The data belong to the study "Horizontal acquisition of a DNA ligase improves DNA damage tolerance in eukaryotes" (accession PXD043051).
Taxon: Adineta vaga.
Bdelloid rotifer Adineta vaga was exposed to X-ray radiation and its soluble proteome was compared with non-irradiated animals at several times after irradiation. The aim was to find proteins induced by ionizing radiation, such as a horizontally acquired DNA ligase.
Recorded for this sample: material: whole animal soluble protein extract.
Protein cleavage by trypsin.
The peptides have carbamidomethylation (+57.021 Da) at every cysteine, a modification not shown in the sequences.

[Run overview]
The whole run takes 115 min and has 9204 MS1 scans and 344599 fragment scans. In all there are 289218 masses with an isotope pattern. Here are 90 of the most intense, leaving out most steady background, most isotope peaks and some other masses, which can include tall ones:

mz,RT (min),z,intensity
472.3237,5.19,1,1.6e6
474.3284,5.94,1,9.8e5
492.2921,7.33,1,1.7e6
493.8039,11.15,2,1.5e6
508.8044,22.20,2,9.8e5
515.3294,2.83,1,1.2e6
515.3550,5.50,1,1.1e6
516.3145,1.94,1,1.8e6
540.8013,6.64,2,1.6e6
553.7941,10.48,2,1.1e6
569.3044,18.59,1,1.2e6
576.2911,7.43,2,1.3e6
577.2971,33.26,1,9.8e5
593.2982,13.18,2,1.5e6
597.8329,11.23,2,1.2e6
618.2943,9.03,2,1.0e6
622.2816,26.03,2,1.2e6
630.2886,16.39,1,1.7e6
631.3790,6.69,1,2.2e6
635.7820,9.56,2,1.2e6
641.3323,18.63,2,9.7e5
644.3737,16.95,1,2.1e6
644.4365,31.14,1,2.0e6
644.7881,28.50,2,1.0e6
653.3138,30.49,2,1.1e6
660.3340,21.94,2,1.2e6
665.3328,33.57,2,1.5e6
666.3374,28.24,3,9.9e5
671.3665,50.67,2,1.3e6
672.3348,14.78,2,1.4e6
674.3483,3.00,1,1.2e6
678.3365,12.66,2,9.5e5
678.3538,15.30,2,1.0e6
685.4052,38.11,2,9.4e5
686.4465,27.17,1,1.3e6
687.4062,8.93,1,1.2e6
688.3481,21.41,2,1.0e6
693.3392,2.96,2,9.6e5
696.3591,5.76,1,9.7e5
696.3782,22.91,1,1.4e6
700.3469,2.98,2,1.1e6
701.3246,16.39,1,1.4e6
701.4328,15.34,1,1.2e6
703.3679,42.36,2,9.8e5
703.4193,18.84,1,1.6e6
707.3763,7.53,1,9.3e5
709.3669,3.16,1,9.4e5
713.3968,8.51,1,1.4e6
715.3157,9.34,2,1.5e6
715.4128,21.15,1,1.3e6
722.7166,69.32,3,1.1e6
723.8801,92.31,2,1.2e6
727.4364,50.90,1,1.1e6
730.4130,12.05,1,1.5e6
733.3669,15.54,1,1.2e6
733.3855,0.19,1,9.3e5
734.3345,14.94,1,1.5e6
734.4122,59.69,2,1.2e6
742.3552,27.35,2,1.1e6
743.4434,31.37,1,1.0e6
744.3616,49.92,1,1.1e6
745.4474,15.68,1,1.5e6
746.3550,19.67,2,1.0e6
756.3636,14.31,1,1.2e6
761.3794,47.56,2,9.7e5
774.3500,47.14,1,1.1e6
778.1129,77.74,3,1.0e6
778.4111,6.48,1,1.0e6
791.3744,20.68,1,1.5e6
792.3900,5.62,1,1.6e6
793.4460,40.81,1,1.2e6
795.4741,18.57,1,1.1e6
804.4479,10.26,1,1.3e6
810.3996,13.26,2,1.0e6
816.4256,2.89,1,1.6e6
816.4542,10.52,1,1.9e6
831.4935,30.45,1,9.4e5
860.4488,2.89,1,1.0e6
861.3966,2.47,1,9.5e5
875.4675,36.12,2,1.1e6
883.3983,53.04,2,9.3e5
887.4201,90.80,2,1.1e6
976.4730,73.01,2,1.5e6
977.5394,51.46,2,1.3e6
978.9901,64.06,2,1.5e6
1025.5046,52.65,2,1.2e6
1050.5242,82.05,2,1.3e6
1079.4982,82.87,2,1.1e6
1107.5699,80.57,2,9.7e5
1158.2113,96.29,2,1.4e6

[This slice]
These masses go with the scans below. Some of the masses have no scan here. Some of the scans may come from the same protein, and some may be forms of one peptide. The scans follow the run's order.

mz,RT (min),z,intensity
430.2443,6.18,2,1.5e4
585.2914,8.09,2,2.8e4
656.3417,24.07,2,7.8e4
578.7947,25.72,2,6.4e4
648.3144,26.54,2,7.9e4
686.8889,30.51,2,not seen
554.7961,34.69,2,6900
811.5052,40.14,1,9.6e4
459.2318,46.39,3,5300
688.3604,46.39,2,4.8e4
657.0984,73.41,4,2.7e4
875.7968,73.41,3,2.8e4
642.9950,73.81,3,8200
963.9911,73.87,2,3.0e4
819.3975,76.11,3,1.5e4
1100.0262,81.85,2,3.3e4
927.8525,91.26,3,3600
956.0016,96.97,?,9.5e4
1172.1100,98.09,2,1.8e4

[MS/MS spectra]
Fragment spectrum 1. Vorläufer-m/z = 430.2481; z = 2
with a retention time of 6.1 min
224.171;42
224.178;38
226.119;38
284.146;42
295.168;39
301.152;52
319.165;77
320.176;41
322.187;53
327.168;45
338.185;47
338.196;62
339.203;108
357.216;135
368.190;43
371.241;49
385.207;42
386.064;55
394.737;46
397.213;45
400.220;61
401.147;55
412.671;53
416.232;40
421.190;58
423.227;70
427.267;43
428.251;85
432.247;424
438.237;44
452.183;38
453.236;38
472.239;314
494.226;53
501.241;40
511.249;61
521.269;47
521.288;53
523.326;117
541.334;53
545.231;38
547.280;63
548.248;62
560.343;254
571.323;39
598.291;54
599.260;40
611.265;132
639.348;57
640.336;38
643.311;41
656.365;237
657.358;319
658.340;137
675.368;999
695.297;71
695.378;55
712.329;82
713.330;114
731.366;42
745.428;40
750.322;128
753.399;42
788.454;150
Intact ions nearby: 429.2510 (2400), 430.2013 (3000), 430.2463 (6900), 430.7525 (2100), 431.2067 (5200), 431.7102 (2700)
Best match: AIDKLDGK
Assignment confidence: 0.95
Marked peaks:
y6: 675.368
y4: 432.247
y6-H2O: 657.358
internal DKLD: 472.239
y5: 560.343
b6: 656.365
y7: 788.454
y6-NH3: 658.340
internal IDK: 357.216
b5-H2O: 523.326
b4: 428.251
y3: 319.165
b7-H2O: 695.378
b5: 541.334
y3-H2O: 301.152
y6++: 338.185
y7++: 394.737
b6-NH3++: 320.176

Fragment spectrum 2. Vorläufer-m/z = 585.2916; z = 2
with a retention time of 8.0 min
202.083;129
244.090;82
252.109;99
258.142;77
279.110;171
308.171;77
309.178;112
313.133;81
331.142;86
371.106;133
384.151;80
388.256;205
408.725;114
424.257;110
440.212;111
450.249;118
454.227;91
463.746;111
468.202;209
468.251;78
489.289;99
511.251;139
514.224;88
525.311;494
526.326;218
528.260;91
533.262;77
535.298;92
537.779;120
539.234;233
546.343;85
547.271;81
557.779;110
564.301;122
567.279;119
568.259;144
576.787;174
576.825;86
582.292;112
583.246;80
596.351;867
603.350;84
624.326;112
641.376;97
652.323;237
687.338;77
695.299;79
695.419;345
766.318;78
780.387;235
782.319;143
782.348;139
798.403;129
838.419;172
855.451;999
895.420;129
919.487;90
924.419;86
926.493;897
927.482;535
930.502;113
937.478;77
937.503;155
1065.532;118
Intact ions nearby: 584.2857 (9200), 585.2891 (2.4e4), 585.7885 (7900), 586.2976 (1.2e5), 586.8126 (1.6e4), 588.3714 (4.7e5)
Best match: none found

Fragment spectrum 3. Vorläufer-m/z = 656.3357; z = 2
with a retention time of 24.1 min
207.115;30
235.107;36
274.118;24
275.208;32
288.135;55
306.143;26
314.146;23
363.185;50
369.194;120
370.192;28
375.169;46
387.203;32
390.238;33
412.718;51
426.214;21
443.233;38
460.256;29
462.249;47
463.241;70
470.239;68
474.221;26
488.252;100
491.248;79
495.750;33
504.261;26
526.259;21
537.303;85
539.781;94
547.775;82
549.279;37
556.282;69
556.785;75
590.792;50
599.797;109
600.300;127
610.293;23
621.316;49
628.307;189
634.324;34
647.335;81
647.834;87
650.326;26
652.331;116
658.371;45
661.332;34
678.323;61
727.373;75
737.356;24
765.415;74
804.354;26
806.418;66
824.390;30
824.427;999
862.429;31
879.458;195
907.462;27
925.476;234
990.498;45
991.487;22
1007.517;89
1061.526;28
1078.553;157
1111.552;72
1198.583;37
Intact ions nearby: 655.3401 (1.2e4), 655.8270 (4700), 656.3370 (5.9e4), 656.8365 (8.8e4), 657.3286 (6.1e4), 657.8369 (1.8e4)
Best match: LSWTPVHQSEK
Assignment confidence: 0.99
Marked peaks:
y7: 824.427
y8: 925.476
y5: 628.307
y10++ M+1: 600.300
b3-H2O: 369.194
y10++: 599.797
b4: 488.252
prec-H2O++ M+1: 647.834
prec-H2O++: 647.335
y4: 491.248
y9++ M+1: 556.785
y6: 727.373
y9: 1111.552
y8++: 463.241
y9++: 556.282
b4-H2O: 470.239
y7-H2O: 806.418
internal PVHQSE: 678.323
internal WT: 288.135
y7++: 412.718
y10-H2O++: 590.792
y3: 363.185
internal PVHQ: 462.249
internal SWT: 375.169
internal PVHQS: 549.279
y10: 1198.583
b3: 387.203
a4: 460.256
y8-H2O: 907.462
y5-NH3++: 306.143
y4-NH3: 474.221
internal SW: 274.118
y5-H2O: 610.293

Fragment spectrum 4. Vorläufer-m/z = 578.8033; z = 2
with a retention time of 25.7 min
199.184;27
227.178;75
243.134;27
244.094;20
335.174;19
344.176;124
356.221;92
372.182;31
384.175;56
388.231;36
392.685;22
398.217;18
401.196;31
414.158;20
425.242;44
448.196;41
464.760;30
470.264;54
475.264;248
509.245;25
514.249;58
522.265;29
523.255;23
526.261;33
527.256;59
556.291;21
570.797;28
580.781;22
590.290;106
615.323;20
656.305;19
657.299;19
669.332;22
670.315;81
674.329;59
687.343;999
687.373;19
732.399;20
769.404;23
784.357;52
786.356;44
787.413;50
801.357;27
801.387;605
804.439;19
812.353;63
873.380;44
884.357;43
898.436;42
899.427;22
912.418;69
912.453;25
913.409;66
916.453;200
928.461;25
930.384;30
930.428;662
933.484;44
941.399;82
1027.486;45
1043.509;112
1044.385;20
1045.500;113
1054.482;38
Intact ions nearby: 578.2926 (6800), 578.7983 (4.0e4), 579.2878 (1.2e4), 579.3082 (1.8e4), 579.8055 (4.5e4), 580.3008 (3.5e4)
Best match: LLENPDSNVR
Assignment confidence: 0.99
Marked peaks:
y6: 687.343
y8: 930.428
y7: 801.387
y4: 475.264
y6++: 344.176
y9: 1043.509
y5: 590.290
b3: 356.221
y6-NH3: 670.315
b2: 227.178
y8-H2O: 912.418
y8-NH3: 913.409
b4: 470.264
y7-NH3: 784.357
y3: 388.231
y7++: 401.196
y9++: 522.265
a2: 199.184
internal LE: 243.134
y6-H2O: 669.332
y7-NH3++: 392.685
internal EN: 244.094
y6-H2O++: 335.174

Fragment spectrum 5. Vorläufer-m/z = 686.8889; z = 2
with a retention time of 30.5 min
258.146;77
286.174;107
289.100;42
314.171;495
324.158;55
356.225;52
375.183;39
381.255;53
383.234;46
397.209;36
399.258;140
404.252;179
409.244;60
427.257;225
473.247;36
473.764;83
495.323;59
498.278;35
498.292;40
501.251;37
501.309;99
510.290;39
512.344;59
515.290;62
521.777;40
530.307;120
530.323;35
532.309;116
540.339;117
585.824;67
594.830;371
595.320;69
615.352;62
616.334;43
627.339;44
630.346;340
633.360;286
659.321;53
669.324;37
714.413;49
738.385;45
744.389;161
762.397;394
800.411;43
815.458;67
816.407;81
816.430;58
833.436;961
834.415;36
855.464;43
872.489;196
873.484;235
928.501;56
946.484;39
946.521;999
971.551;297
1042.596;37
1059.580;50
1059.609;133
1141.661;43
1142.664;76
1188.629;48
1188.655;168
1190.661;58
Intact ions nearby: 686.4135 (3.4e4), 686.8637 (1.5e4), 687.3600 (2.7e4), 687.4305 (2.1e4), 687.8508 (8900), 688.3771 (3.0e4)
Best match: LAEILAETQKEK
Assignment confidence: 0.99
Marked peaks:
y8: 946.521
y7: 833.436
b3: 314.171
y6: 762.397
y10++: 594.830
y11++: 630.346
y5: 633.360
b4: 427.257
y3: 404.252
y10: 1188.655
y6-H2O: 744.389
a4: 399.258
y9: 1059.609
y9++: 530.307
b5: 540.339
y4: 532.309
a3: 286.174
y8++: 473.764
y7-NH3: 816.407
y2-H2O: 258.146
y10-H2O++: 585.824
y4-NH3: 515.290
y5-H2O: 615.352
b4-H2O: 409.244
a5: 512.344
y8-H2O: 928.501
y5-NH3: 616.334

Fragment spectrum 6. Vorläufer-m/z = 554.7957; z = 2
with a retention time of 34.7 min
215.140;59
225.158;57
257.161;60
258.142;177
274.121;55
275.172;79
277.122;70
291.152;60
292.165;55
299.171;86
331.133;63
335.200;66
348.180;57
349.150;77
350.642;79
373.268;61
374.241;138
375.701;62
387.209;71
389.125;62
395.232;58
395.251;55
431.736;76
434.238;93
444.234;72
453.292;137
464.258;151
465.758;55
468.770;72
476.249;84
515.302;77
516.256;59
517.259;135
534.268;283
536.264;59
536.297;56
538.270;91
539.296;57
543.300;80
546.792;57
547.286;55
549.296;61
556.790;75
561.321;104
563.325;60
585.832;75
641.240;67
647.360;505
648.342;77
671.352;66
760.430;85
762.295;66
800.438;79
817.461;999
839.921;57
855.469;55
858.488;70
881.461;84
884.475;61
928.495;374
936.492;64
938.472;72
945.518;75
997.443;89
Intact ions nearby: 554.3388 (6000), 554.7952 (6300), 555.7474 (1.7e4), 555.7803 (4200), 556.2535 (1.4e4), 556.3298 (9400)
Best match: YQGLLCVQK
Assignment confidence: 0.99
Marked peaks:
y7: 817.461
y5: 647.360
y8-NH3: 928.495
y4: 534.268
y2-NH3: 258.142
y3: 374.241
internal QGL: 299.171
y6: 760.430
y2: 275.172
y7-NH3: 800.438
b3: 349.150
y8: 945.518
internal LLC: 387.209
y2-H2O: 257.161
y4-H2O: 516.256
b2-H2O: 274.121

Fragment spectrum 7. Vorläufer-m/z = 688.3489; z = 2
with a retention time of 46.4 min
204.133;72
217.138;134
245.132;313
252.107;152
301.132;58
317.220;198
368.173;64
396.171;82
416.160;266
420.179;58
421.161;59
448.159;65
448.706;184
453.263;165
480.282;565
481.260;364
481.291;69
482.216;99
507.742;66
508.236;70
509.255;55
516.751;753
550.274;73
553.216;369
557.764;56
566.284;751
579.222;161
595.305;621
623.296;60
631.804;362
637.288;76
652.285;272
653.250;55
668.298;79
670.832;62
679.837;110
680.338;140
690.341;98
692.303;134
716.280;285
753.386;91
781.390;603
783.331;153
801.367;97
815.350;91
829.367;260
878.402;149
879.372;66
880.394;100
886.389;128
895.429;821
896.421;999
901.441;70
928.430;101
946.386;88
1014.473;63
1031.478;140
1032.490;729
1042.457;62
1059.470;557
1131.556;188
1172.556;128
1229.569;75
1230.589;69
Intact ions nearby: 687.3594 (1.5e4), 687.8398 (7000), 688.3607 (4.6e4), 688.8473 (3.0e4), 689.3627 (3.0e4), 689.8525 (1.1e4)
Best match: LMVHNWDYLGK
Assignment confidence: 0.99
Marked peaks:
b7: 896.421
y7: 895.429
y8++: 516.751
y9++: 566.284
y8: 1032.490
b5: 595.305
b6: 781.390
y4: 480.282
b8: 1059.470
internal HNWD: 553.216
b4: 481.260
y10++: 631.804
b2: 245.132
internal NWD: 416.160
y3: 317.220
y9: 1131.556
b7++: 448.706
a4: 453.263
internal NWDY: 579.222
internal HN: 252.107
b7-H2O: 878.402
a8: 1031.478
prec-NH3++ M+1: 680.338
a2: 217.138
b9: 1172.556
prec-NH3++: 679.837
internal MVHN: 482.216
a6: 753.386
b10: 1229.569
y2: 204.133
y8-NH3++: 508.236
y8-H2O++: 507.742
b7-NH3: 879.372
internal MVH: 368.173
y8-H2O: 1014.473
b8-NH3: 1042.457
y10-NH3++: 623.296
internal NW: 301.132
y9-NH3++: 557.764

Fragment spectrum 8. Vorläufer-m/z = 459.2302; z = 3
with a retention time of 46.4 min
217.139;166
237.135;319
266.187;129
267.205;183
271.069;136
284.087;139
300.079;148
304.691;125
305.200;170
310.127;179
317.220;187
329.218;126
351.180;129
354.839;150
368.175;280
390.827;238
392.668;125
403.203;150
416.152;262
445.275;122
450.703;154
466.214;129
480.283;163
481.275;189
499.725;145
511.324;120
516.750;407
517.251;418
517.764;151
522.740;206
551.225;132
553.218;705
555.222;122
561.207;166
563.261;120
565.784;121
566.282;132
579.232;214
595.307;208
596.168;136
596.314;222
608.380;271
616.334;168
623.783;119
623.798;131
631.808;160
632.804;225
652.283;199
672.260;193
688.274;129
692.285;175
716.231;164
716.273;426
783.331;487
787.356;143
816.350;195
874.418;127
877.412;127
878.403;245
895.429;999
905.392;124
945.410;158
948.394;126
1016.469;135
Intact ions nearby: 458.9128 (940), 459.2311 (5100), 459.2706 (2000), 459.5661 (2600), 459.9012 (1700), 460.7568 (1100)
Same neutral mass as scan 7, in a different charge state and at about the same time. The peaks in common include that scan's b5, y3, y4, y7, y8++, y9++ and y10++.
Best match: LMVHNWDYLGK
Assignment confidence: 0.99
Marked peaks:
y7: 895.429
internal HNWD: 553.218
y8++ M+1: 517.251
y8++: 516.750
internal MVH: 368.175
b7-H2O: 878.403
b5: 595.307
y3: 317.220
a2: 217.139
y4: 480.283
y10++: 631.808
y9++: 566.282
internal VHN: 351.180
y7-H2O: 877.412

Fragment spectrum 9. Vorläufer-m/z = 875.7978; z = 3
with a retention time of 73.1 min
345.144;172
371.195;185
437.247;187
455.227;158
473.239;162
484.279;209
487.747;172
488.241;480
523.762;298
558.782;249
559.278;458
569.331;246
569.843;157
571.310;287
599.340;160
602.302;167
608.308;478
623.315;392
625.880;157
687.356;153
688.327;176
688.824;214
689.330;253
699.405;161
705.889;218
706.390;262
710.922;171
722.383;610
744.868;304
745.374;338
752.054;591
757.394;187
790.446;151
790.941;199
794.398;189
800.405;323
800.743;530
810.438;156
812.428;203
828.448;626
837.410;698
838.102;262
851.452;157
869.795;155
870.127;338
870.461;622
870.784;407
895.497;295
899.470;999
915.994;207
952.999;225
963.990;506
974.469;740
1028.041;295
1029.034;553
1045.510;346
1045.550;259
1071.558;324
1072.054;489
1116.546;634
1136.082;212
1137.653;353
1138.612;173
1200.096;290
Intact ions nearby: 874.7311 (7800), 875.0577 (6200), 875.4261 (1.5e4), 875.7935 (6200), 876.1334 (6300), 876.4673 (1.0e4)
Best match: LLEQSKEPLVLCVAAHDVGEYVR
Assignment confidence: 0.99
Marked peaks:
y16++: 899.470
y8: 974.469
y7: 837.410
y10: 1116.546
b7: 828.448
prec-NH3+++ M+1: 870.461
y6: 722.383
y21+++ M+1: 800.743
y17++: 963.990
y19++ M+1: 1072.054
y11++: 608.308
y5: 623.315
b10: 1137.653
y9: 1045.510
y13++ M+1: 745.374
prec-NH3+++: 870.127
y19++: 1071.558
y21+++: 800.405
y13++: 744.868
y18++: 1028.041
y21++: 1200.096
b5: 571.310
b12++ M+1: 706.390
y22+++: 838.102
y12++ M+2: 689.330
y10++: 558.782
b10++: 569.331
b12++: 705.889
y12++ M+1: 688.824
b4: 484.279
b14++: 790.941
y14++: 794.398
y3: 437.247
y20+++: 757.394
internal LEQ: 371.195
y12++: 688.327
internal EQS: 345.144
internal EQSK: 473.239
b6: 699.405
b7-H2O: 810.438
prec-H2O+++: 869.795

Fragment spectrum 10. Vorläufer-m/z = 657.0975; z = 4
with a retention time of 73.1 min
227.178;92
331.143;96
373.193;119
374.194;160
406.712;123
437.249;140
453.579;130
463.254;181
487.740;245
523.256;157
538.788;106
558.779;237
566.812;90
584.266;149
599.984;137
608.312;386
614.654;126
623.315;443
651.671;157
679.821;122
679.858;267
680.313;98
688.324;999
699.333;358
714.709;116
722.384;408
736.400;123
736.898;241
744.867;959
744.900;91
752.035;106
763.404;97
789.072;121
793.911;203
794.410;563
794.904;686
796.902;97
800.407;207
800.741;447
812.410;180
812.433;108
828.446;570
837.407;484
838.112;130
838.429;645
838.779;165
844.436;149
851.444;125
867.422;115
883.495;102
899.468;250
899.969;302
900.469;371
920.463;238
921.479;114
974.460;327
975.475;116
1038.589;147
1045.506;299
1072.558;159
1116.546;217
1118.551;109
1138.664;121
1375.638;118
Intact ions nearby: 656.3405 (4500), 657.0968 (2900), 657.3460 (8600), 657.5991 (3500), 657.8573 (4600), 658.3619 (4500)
The same neutral mass as scan 9, at another charge and at about the same time. The peaks in common include that scan's y10++, y11++, y12++, y13++, y14++, y16++, y21+++ and y22+++.
Best match: LLEQSKEPLVLCVAAHDVGEYVR
Assignment confidence: 0.99
Marked peaks:
y12++: 688.324
y13++: 744.867
b7: 828.446
y14++: 794.410
y7: 837.407
y21+++ M+1: 800.741
y5: 623.315
y6: 722.384
y11++: 608.312
y16++ M+2: 900.469
y8: 974.460
y16++ M+1: 899.969
y9: 1045.506
y16++: 899.468
y8++: 487.740
y10++: 558.779
y10: 1116.546
y21+++: 800.407
b8++: 463.254
y9++: 523.256
b9: 1038.589
y3: 437.249
y16+++: 599.984
y22+++: 838.112
y12-NH3++: 679.821
internal VLC: 373.193
y12: 1375.638
y19+++: 714.709
internal CVA: 331.143
b2: 227.178

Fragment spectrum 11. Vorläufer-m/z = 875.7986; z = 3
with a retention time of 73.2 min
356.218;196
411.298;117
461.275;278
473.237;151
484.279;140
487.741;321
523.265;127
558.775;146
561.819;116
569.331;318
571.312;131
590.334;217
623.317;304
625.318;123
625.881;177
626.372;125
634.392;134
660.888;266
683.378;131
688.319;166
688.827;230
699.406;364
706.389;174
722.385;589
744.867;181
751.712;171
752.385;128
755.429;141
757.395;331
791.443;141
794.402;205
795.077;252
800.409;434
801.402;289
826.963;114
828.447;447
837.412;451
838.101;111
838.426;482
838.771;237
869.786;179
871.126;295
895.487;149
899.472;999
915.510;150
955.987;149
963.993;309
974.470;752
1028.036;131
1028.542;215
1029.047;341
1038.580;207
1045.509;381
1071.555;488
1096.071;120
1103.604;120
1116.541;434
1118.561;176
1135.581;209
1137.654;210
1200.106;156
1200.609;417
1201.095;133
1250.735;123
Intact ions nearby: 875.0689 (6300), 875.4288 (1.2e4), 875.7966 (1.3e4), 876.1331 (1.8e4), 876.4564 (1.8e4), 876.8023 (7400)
The same precursor as scan 9 and at about the same time. Recurring here: that scan's y16++, y17++, y18++, y19++, y20+++, y21++, y21+++ and y22+++.
Best match: LLEQSKEPLVLCVAAHDVGEYVR
Assignment confidence: 0.99
Marked peaks:
y16++: 899.472
y8: 974.470
y6: 722.385
y19++: 1071.555
y7: 837.412
b7: 828.447
y21+++: 800.409
y10: 1116.541
y21++ M+1: 1200.609
y9: 1045.509
b6: 699.406
y18++ M+2: 1029.047
y20+++: 757.395
y8++: 487.741
b10++: 569.331
y17++: 963.993
y5: 623.317
y12++ M+1: 688.827
y18++ M+1: 1028.542
b10: 1137.654
y20++: 1135.581
b9: 1038.580
y14++: 794.402
b3: 356.218
y13++: 744.867
prec-H2O+++: 869.786
y12++: 688.319
y21++: 1200.106
internal EQSK: 473.237
y10++: 558.775
b13++: 755.429
b4: 484.279
b5: 571.312
y18++: 1028.036
b11: 1250.735
y22+++: 838.101

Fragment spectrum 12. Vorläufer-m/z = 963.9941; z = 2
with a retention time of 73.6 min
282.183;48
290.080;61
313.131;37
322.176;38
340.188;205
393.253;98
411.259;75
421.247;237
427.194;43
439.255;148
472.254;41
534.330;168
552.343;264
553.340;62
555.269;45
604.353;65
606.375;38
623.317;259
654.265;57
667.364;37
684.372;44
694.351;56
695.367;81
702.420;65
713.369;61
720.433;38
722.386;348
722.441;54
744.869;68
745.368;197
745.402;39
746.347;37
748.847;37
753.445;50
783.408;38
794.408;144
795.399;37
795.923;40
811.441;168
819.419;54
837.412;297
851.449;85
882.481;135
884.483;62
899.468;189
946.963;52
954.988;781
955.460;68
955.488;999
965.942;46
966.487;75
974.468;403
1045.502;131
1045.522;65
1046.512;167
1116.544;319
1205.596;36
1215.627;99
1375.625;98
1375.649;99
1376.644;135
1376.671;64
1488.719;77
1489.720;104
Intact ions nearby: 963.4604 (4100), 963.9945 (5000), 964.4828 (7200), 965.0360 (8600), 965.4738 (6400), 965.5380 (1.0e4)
Relative to scan 10, the neutral mass is about 698.39 Da lighter. Shared peaks include scan 10's y7, y8, y9, y10, y12, y13++, y14++ and y16++.
Best match: EPLVLCVAAHDVGEYVR
Assignment confidence: 0.99
Marked peaks:
prec-NH3++: 955.488
prec-H2O++: 954.988
y8: 974.468
y6: 722.386
y10: 1116.544
y7: 837.412
b5: 552.343
y5: 623.317
b4-H2O: 421.247
b3: 340.188
y16++: 899.468
b5-H2O: 534.330
b7: 811.441
y9 M+1: 1046.512
b4: 439.255
y14++: 794.408
y12 M+1: 1376.644
b8: 882.481
y9: 1045.502
y13 M+1: 1489.720
y11: 1215.627
y12: 1375.649
y13: 1488.719
a4: 411.259
y13++: 744.869
b6-H2O: 694.351
b3-H2O: 322.176
b11: 1205.596

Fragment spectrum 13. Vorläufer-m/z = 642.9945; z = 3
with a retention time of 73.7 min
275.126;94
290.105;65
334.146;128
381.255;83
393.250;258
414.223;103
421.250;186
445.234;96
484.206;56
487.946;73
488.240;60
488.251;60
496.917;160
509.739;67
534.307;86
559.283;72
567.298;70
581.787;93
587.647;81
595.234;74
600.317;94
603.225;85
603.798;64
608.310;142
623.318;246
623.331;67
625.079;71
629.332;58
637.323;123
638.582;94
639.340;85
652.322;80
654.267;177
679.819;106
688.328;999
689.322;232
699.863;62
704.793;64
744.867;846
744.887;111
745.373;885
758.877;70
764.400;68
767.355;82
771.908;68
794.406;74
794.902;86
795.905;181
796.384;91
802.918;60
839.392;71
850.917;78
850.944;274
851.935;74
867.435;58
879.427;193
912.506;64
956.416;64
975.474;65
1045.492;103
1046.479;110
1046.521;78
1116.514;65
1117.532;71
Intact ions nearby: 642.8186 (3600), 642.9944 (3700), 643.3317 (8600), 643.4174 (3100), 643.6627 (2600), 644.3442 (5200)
Same neutral mass as scan 12, at another charge and at about the same time. Shared peaks include that scan's y5, y9, y13++ and y14++.
Best match: EPLVLCVAAHDVGEYVR
Assignment confidence: 0.90
Marked peaks:
y12++: 688.328
y13++ M+1: 745.373
y13++: 744.867
y15++: 850.944
y5: 623.318
b4-H2O: 421.250
y11++: 608.310
prec-NH3+++: 637.323
y12-NH3++: 679.819
y9: 1045.492
y14++ M+1: 794.902
y14++: 794.406

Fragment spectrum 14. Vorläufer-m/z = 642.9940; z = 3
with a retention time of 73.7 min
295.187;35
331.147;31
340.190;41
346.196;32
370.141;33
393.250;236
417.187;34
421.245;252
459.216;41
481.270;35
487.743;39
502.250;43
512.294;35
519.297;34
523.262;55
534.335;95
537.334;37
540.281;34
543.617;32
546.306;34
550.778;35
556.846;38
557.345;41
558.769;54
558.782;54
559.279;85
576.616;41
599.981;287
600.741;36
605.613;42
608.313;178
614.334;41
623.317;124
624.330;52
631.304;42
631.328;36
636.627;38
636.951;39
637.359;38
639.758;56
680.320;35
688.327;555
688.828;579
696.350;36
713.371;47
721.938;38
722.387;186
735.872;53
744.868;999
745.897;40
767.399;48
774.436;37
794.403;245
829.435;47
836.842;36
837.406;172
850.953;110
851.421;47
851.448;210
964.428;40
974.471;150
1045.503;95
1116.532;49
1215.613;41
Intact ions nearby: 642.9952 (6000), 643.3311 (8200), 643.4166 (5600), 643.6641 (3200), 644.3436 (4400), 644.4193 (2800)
The same precursor as scan 13 and at about the same time. Recurring here: scan 13's y5, y9, y11++, y12++, y13++, y14++ and y15++.
Best match: EPLVLCVAAHDVGEYVR
Assignment confidence: 0.99
Marked peaks:
y13++: 744.868
y12++ M+1: 688.828
y12++: 688.327
y16+++: 599.981
b4-H2O: 421.245
y14++: 794.403
y15++ M+1: 851.448
y6: 722.387
y11++: 608.313
y7: 837.406
y8: 974.471
y5: 623.317
y15++: 850.953
b5-H2O: 534.335
y9: 1045.503
y9++: 523.262
y10++: 558.769
y13-H2O++: 735.872
y10: 1116.532
b3: 340.190
y11: 1215.613
y8++: 487.743
internal CVA: 331.147

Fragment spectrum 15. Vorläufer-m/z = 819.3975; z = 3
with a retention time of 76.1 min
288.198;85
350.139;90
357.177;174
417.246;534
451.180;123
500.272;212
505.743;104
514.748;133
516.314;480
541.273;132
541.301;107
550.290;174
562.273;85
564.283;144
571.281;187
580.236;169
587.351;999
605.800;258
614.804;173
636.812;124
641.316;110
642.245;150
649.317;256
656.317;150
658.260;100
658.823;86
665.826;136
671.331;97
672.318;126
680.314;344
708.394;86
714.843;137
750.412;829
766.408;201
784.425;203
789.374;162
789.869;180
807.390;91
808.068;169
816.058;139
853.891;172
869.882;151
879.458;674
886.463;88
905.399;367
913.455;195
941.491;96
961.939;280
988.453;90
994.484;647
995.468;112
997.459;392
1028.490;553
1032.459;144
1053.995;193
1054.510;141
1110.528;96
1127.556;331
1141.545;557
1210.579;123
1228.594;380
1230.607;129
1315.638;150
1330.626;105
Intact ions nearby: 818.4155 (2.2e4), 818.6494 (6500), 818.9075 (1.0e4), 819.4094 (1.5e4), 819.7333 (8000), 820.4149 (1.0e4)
Best match: EKLEGNLEDVTSFDEYAVEIR
Assignment confidence: 0.99
Marked peaks:
y5: 587.351
y6: 750.412
y7: 879.458
y8: 994.484
y9: 1141.545
b9: 1028.490
y3: 417.246
y4: 516.314
b11: 1228.594
b10: 1127.556
b17-H2O++: 961.939
b11-H2O++: 605.800
b12-H2O++: 649.317
b4: 500.272
b7: 784.425
b7-H2O: 766.408
b8: 913.455
y9++: 571.281
b14++ M+1: 789.869
internal NLE: 357.177
b11++: 614.804
b15++: 853.891
b14++: 789.374
b12: 1315.638
y11-H2O++: 656.317
b10++: 564.283
b9++: 514.748
internal TSFD: 451.180
b9-H2O++: 505.743
b6: 671.331
b10-NH3: 1110.528
y9-H2O++: 562.273

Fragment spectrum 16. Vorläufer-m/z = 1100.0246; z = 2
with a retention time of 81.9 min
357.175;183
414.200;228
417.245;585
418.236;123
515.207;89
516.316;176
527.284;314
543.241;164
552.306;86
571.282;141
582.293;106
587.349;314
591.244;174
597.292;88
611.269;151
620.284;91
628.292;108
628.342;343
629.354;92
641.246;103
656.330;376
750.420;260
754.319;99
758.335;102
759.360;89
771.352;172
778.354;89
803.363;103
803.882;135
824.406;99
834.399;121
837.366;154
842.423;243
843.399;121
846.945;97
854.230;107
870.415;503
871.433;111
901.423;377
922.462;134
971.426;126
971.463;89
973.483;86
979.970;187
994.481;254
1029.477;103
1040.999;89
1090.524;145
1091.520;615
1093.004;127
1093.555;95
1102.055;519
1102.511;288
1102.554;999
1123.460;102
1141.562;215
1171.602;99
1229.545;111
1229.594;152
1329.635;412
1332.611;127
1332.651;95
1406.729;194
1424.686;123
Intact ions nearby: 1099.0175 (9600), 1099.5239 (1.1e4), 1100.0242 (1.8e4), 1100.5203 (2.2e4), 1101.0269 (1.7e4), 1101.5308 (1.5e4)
Compared with scan 15, this peptide measures about 257.14 Da lighter. Recurring here: that scan's y3, y4, y5, y6, y8, y9 and y9++. Shifted by that mass: scan 15's b6 to 414.200 (b4 here), b7 to 527.284 (b5 here), b8 to 656.330 (b6 here), b9 to 771.352 (b7 here), b10 to 870.415 (b8 here).
Best match: LEGNLEDVTSFDEYAVEIR
Assignment confidence: 0.99
Marked peaks:
prec-NH3++: 1091.520
y3: 417.245
b8: 870.415
y11: 1329.635
b6: 656.330
b5: 527.284
y5: 587.349
y6: 750.420
y8: 994.481
a8: 842.423
b4: 414.200
y9: 1141.562
internal NLE: 357.175
y4: 516.316
b7: 771.352
y9++: 571.282
b7-NH3: 754.319
b9: 971.463

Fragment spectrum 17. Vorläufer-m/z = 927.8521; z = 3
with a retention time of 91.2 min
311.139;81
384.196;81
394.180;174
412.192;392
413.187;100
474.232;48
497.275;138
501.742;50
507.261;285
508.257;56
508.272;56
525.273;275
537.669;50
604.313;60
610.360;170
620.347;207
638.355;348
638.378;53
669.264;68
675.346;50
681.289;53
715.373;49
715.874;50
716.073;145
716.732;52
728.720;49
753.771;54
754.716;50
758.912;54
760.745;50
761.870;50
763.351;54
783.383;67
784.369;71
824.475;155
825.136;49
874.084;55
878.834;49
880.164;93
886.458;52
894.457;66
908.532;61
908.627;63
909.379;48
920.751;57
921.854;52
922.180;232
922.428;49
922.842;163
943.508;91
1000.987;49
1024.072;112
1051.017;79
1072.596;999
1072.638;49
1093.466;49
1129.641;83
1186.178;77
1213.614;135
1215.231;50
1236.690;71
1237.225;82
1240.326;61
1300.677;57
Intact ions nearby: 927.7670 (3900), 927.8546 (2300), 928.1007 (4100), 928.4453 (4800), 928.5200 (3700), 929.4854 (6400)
Best match: FYTLIPHDFGLARPPLLDNVELIK
Assignment confidence: 0.60
Marked peaks:
y19++: 1072.596
b3: 412.192
b5: 638.355
b4-H2O: 507.261
b4: 525.273
prec-NH3+++: 922.180
b5-H2O: 620.347
b3-H2O: 394.180
a5: 610.360
y22+++: 824.475
a4: 497.275
y18++: 1024.072
b2: 311.139
a3: 384.196
prec-H2O+++: 921.854

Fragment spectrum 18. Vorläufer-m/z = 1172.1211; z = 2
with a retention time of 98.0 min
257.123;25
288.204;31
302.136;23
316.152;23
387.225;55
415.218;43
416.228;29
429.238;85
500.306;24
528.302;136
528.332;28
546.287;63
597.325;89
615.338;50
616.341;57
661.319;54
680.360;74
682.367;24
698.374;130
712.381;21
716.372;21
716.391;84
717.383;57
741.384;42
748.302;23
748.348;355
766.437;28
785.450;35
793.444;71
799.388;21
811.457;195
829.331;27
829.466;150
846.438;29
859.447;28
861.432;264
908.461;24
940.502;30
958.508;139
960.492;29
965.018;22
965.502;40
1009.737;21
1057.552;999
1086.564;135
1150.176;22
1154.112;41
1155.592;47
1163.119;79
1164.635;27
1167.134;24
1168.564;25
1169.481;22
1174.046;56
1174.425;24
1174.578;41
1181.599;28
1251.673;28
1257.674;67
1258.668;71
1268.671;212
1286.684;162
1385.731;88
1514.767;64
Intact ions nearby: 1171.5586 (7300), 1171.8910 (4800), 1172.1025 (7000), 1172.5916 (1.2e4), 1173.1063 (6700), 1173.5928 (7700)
Best match: no confident match

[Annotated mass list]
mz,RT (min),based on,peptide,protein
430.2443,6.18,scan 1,AIDKLDGK,V-type proton ATPase subunit H (A0A814BI31)
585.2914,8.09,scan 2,unknown,-
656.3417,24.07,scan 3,LSWTPVHQSEK,V-type proton ATPase subunit H (A0A814BI31)
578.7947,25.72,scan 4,LLENPDSNVR,V-type proton ATPase subunit H (A0A814BI31)
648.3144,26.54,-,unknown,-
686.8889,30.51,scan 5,LAEILAETQKEK,V-type proton ATPase subunit H (A0A814BI31)
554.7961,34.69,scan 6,YQGLLCVQK,V-type proton ATPase subunit H (A0A814BI31)
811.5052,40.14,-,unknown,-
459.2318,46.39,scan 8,LMVHNWDYLGK,V-type proton ATPase subunit H (A0A814BI31)
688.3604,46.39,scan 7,LMVHNWDYLGK,V-type proton ATPase subunit H (A0A814BI31)
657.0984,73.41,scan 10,LLEQSKEPLVLCVAAHDVGEYVR,V-type proton ATPase subunit H (A0A814BI31)
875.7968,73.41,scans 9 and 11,LLEQSKEPLVLCVAAHDVGEYVR,V-type proton ATPase subunit H (A0A814BI31)
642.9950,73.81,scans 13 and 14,EPLVLCVAAHDVGEYVR,V-type proton ATPase subunit H (A0A814BI31)
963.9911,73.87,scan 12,EPLVLCVAAHDVGEYVR,V-type proton ATPase subunit H (A0A814BI31)
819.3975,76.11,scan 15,EKLEGNLEDVTSFDEYAVEIR,V-type proton ATPase subunit H (A0A814BI31)
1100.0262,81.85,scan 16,LEGNLEDVTSFDEYAVEIR,V-type proton ATPase subunit H (A0A814BI31)
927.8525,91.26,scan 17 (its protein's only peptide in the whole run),FYTLIPHDFGLARPPLLDNVELIK (uncertain),"Poly [ADP-ribose] polymerase (A0A815WJN8), if the peptide is right (rests on one peptide)"
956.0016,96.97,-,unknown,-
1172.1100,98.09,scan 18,unknown,-

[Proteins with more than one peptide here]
- Scans 1, 3, 4, 5, 6, 7, 8, 9, 10, 11, 12, 13, 14, 15 and 16: 10 peptides of V-type proton ATPase subunit H (EDS130_LOCUS11174, A0A814BI31, Adineta ricciae). These scans cover residues 276-287, 347-367, 371-381, 404-426, 434-441 and 447-476 of its 500 residues.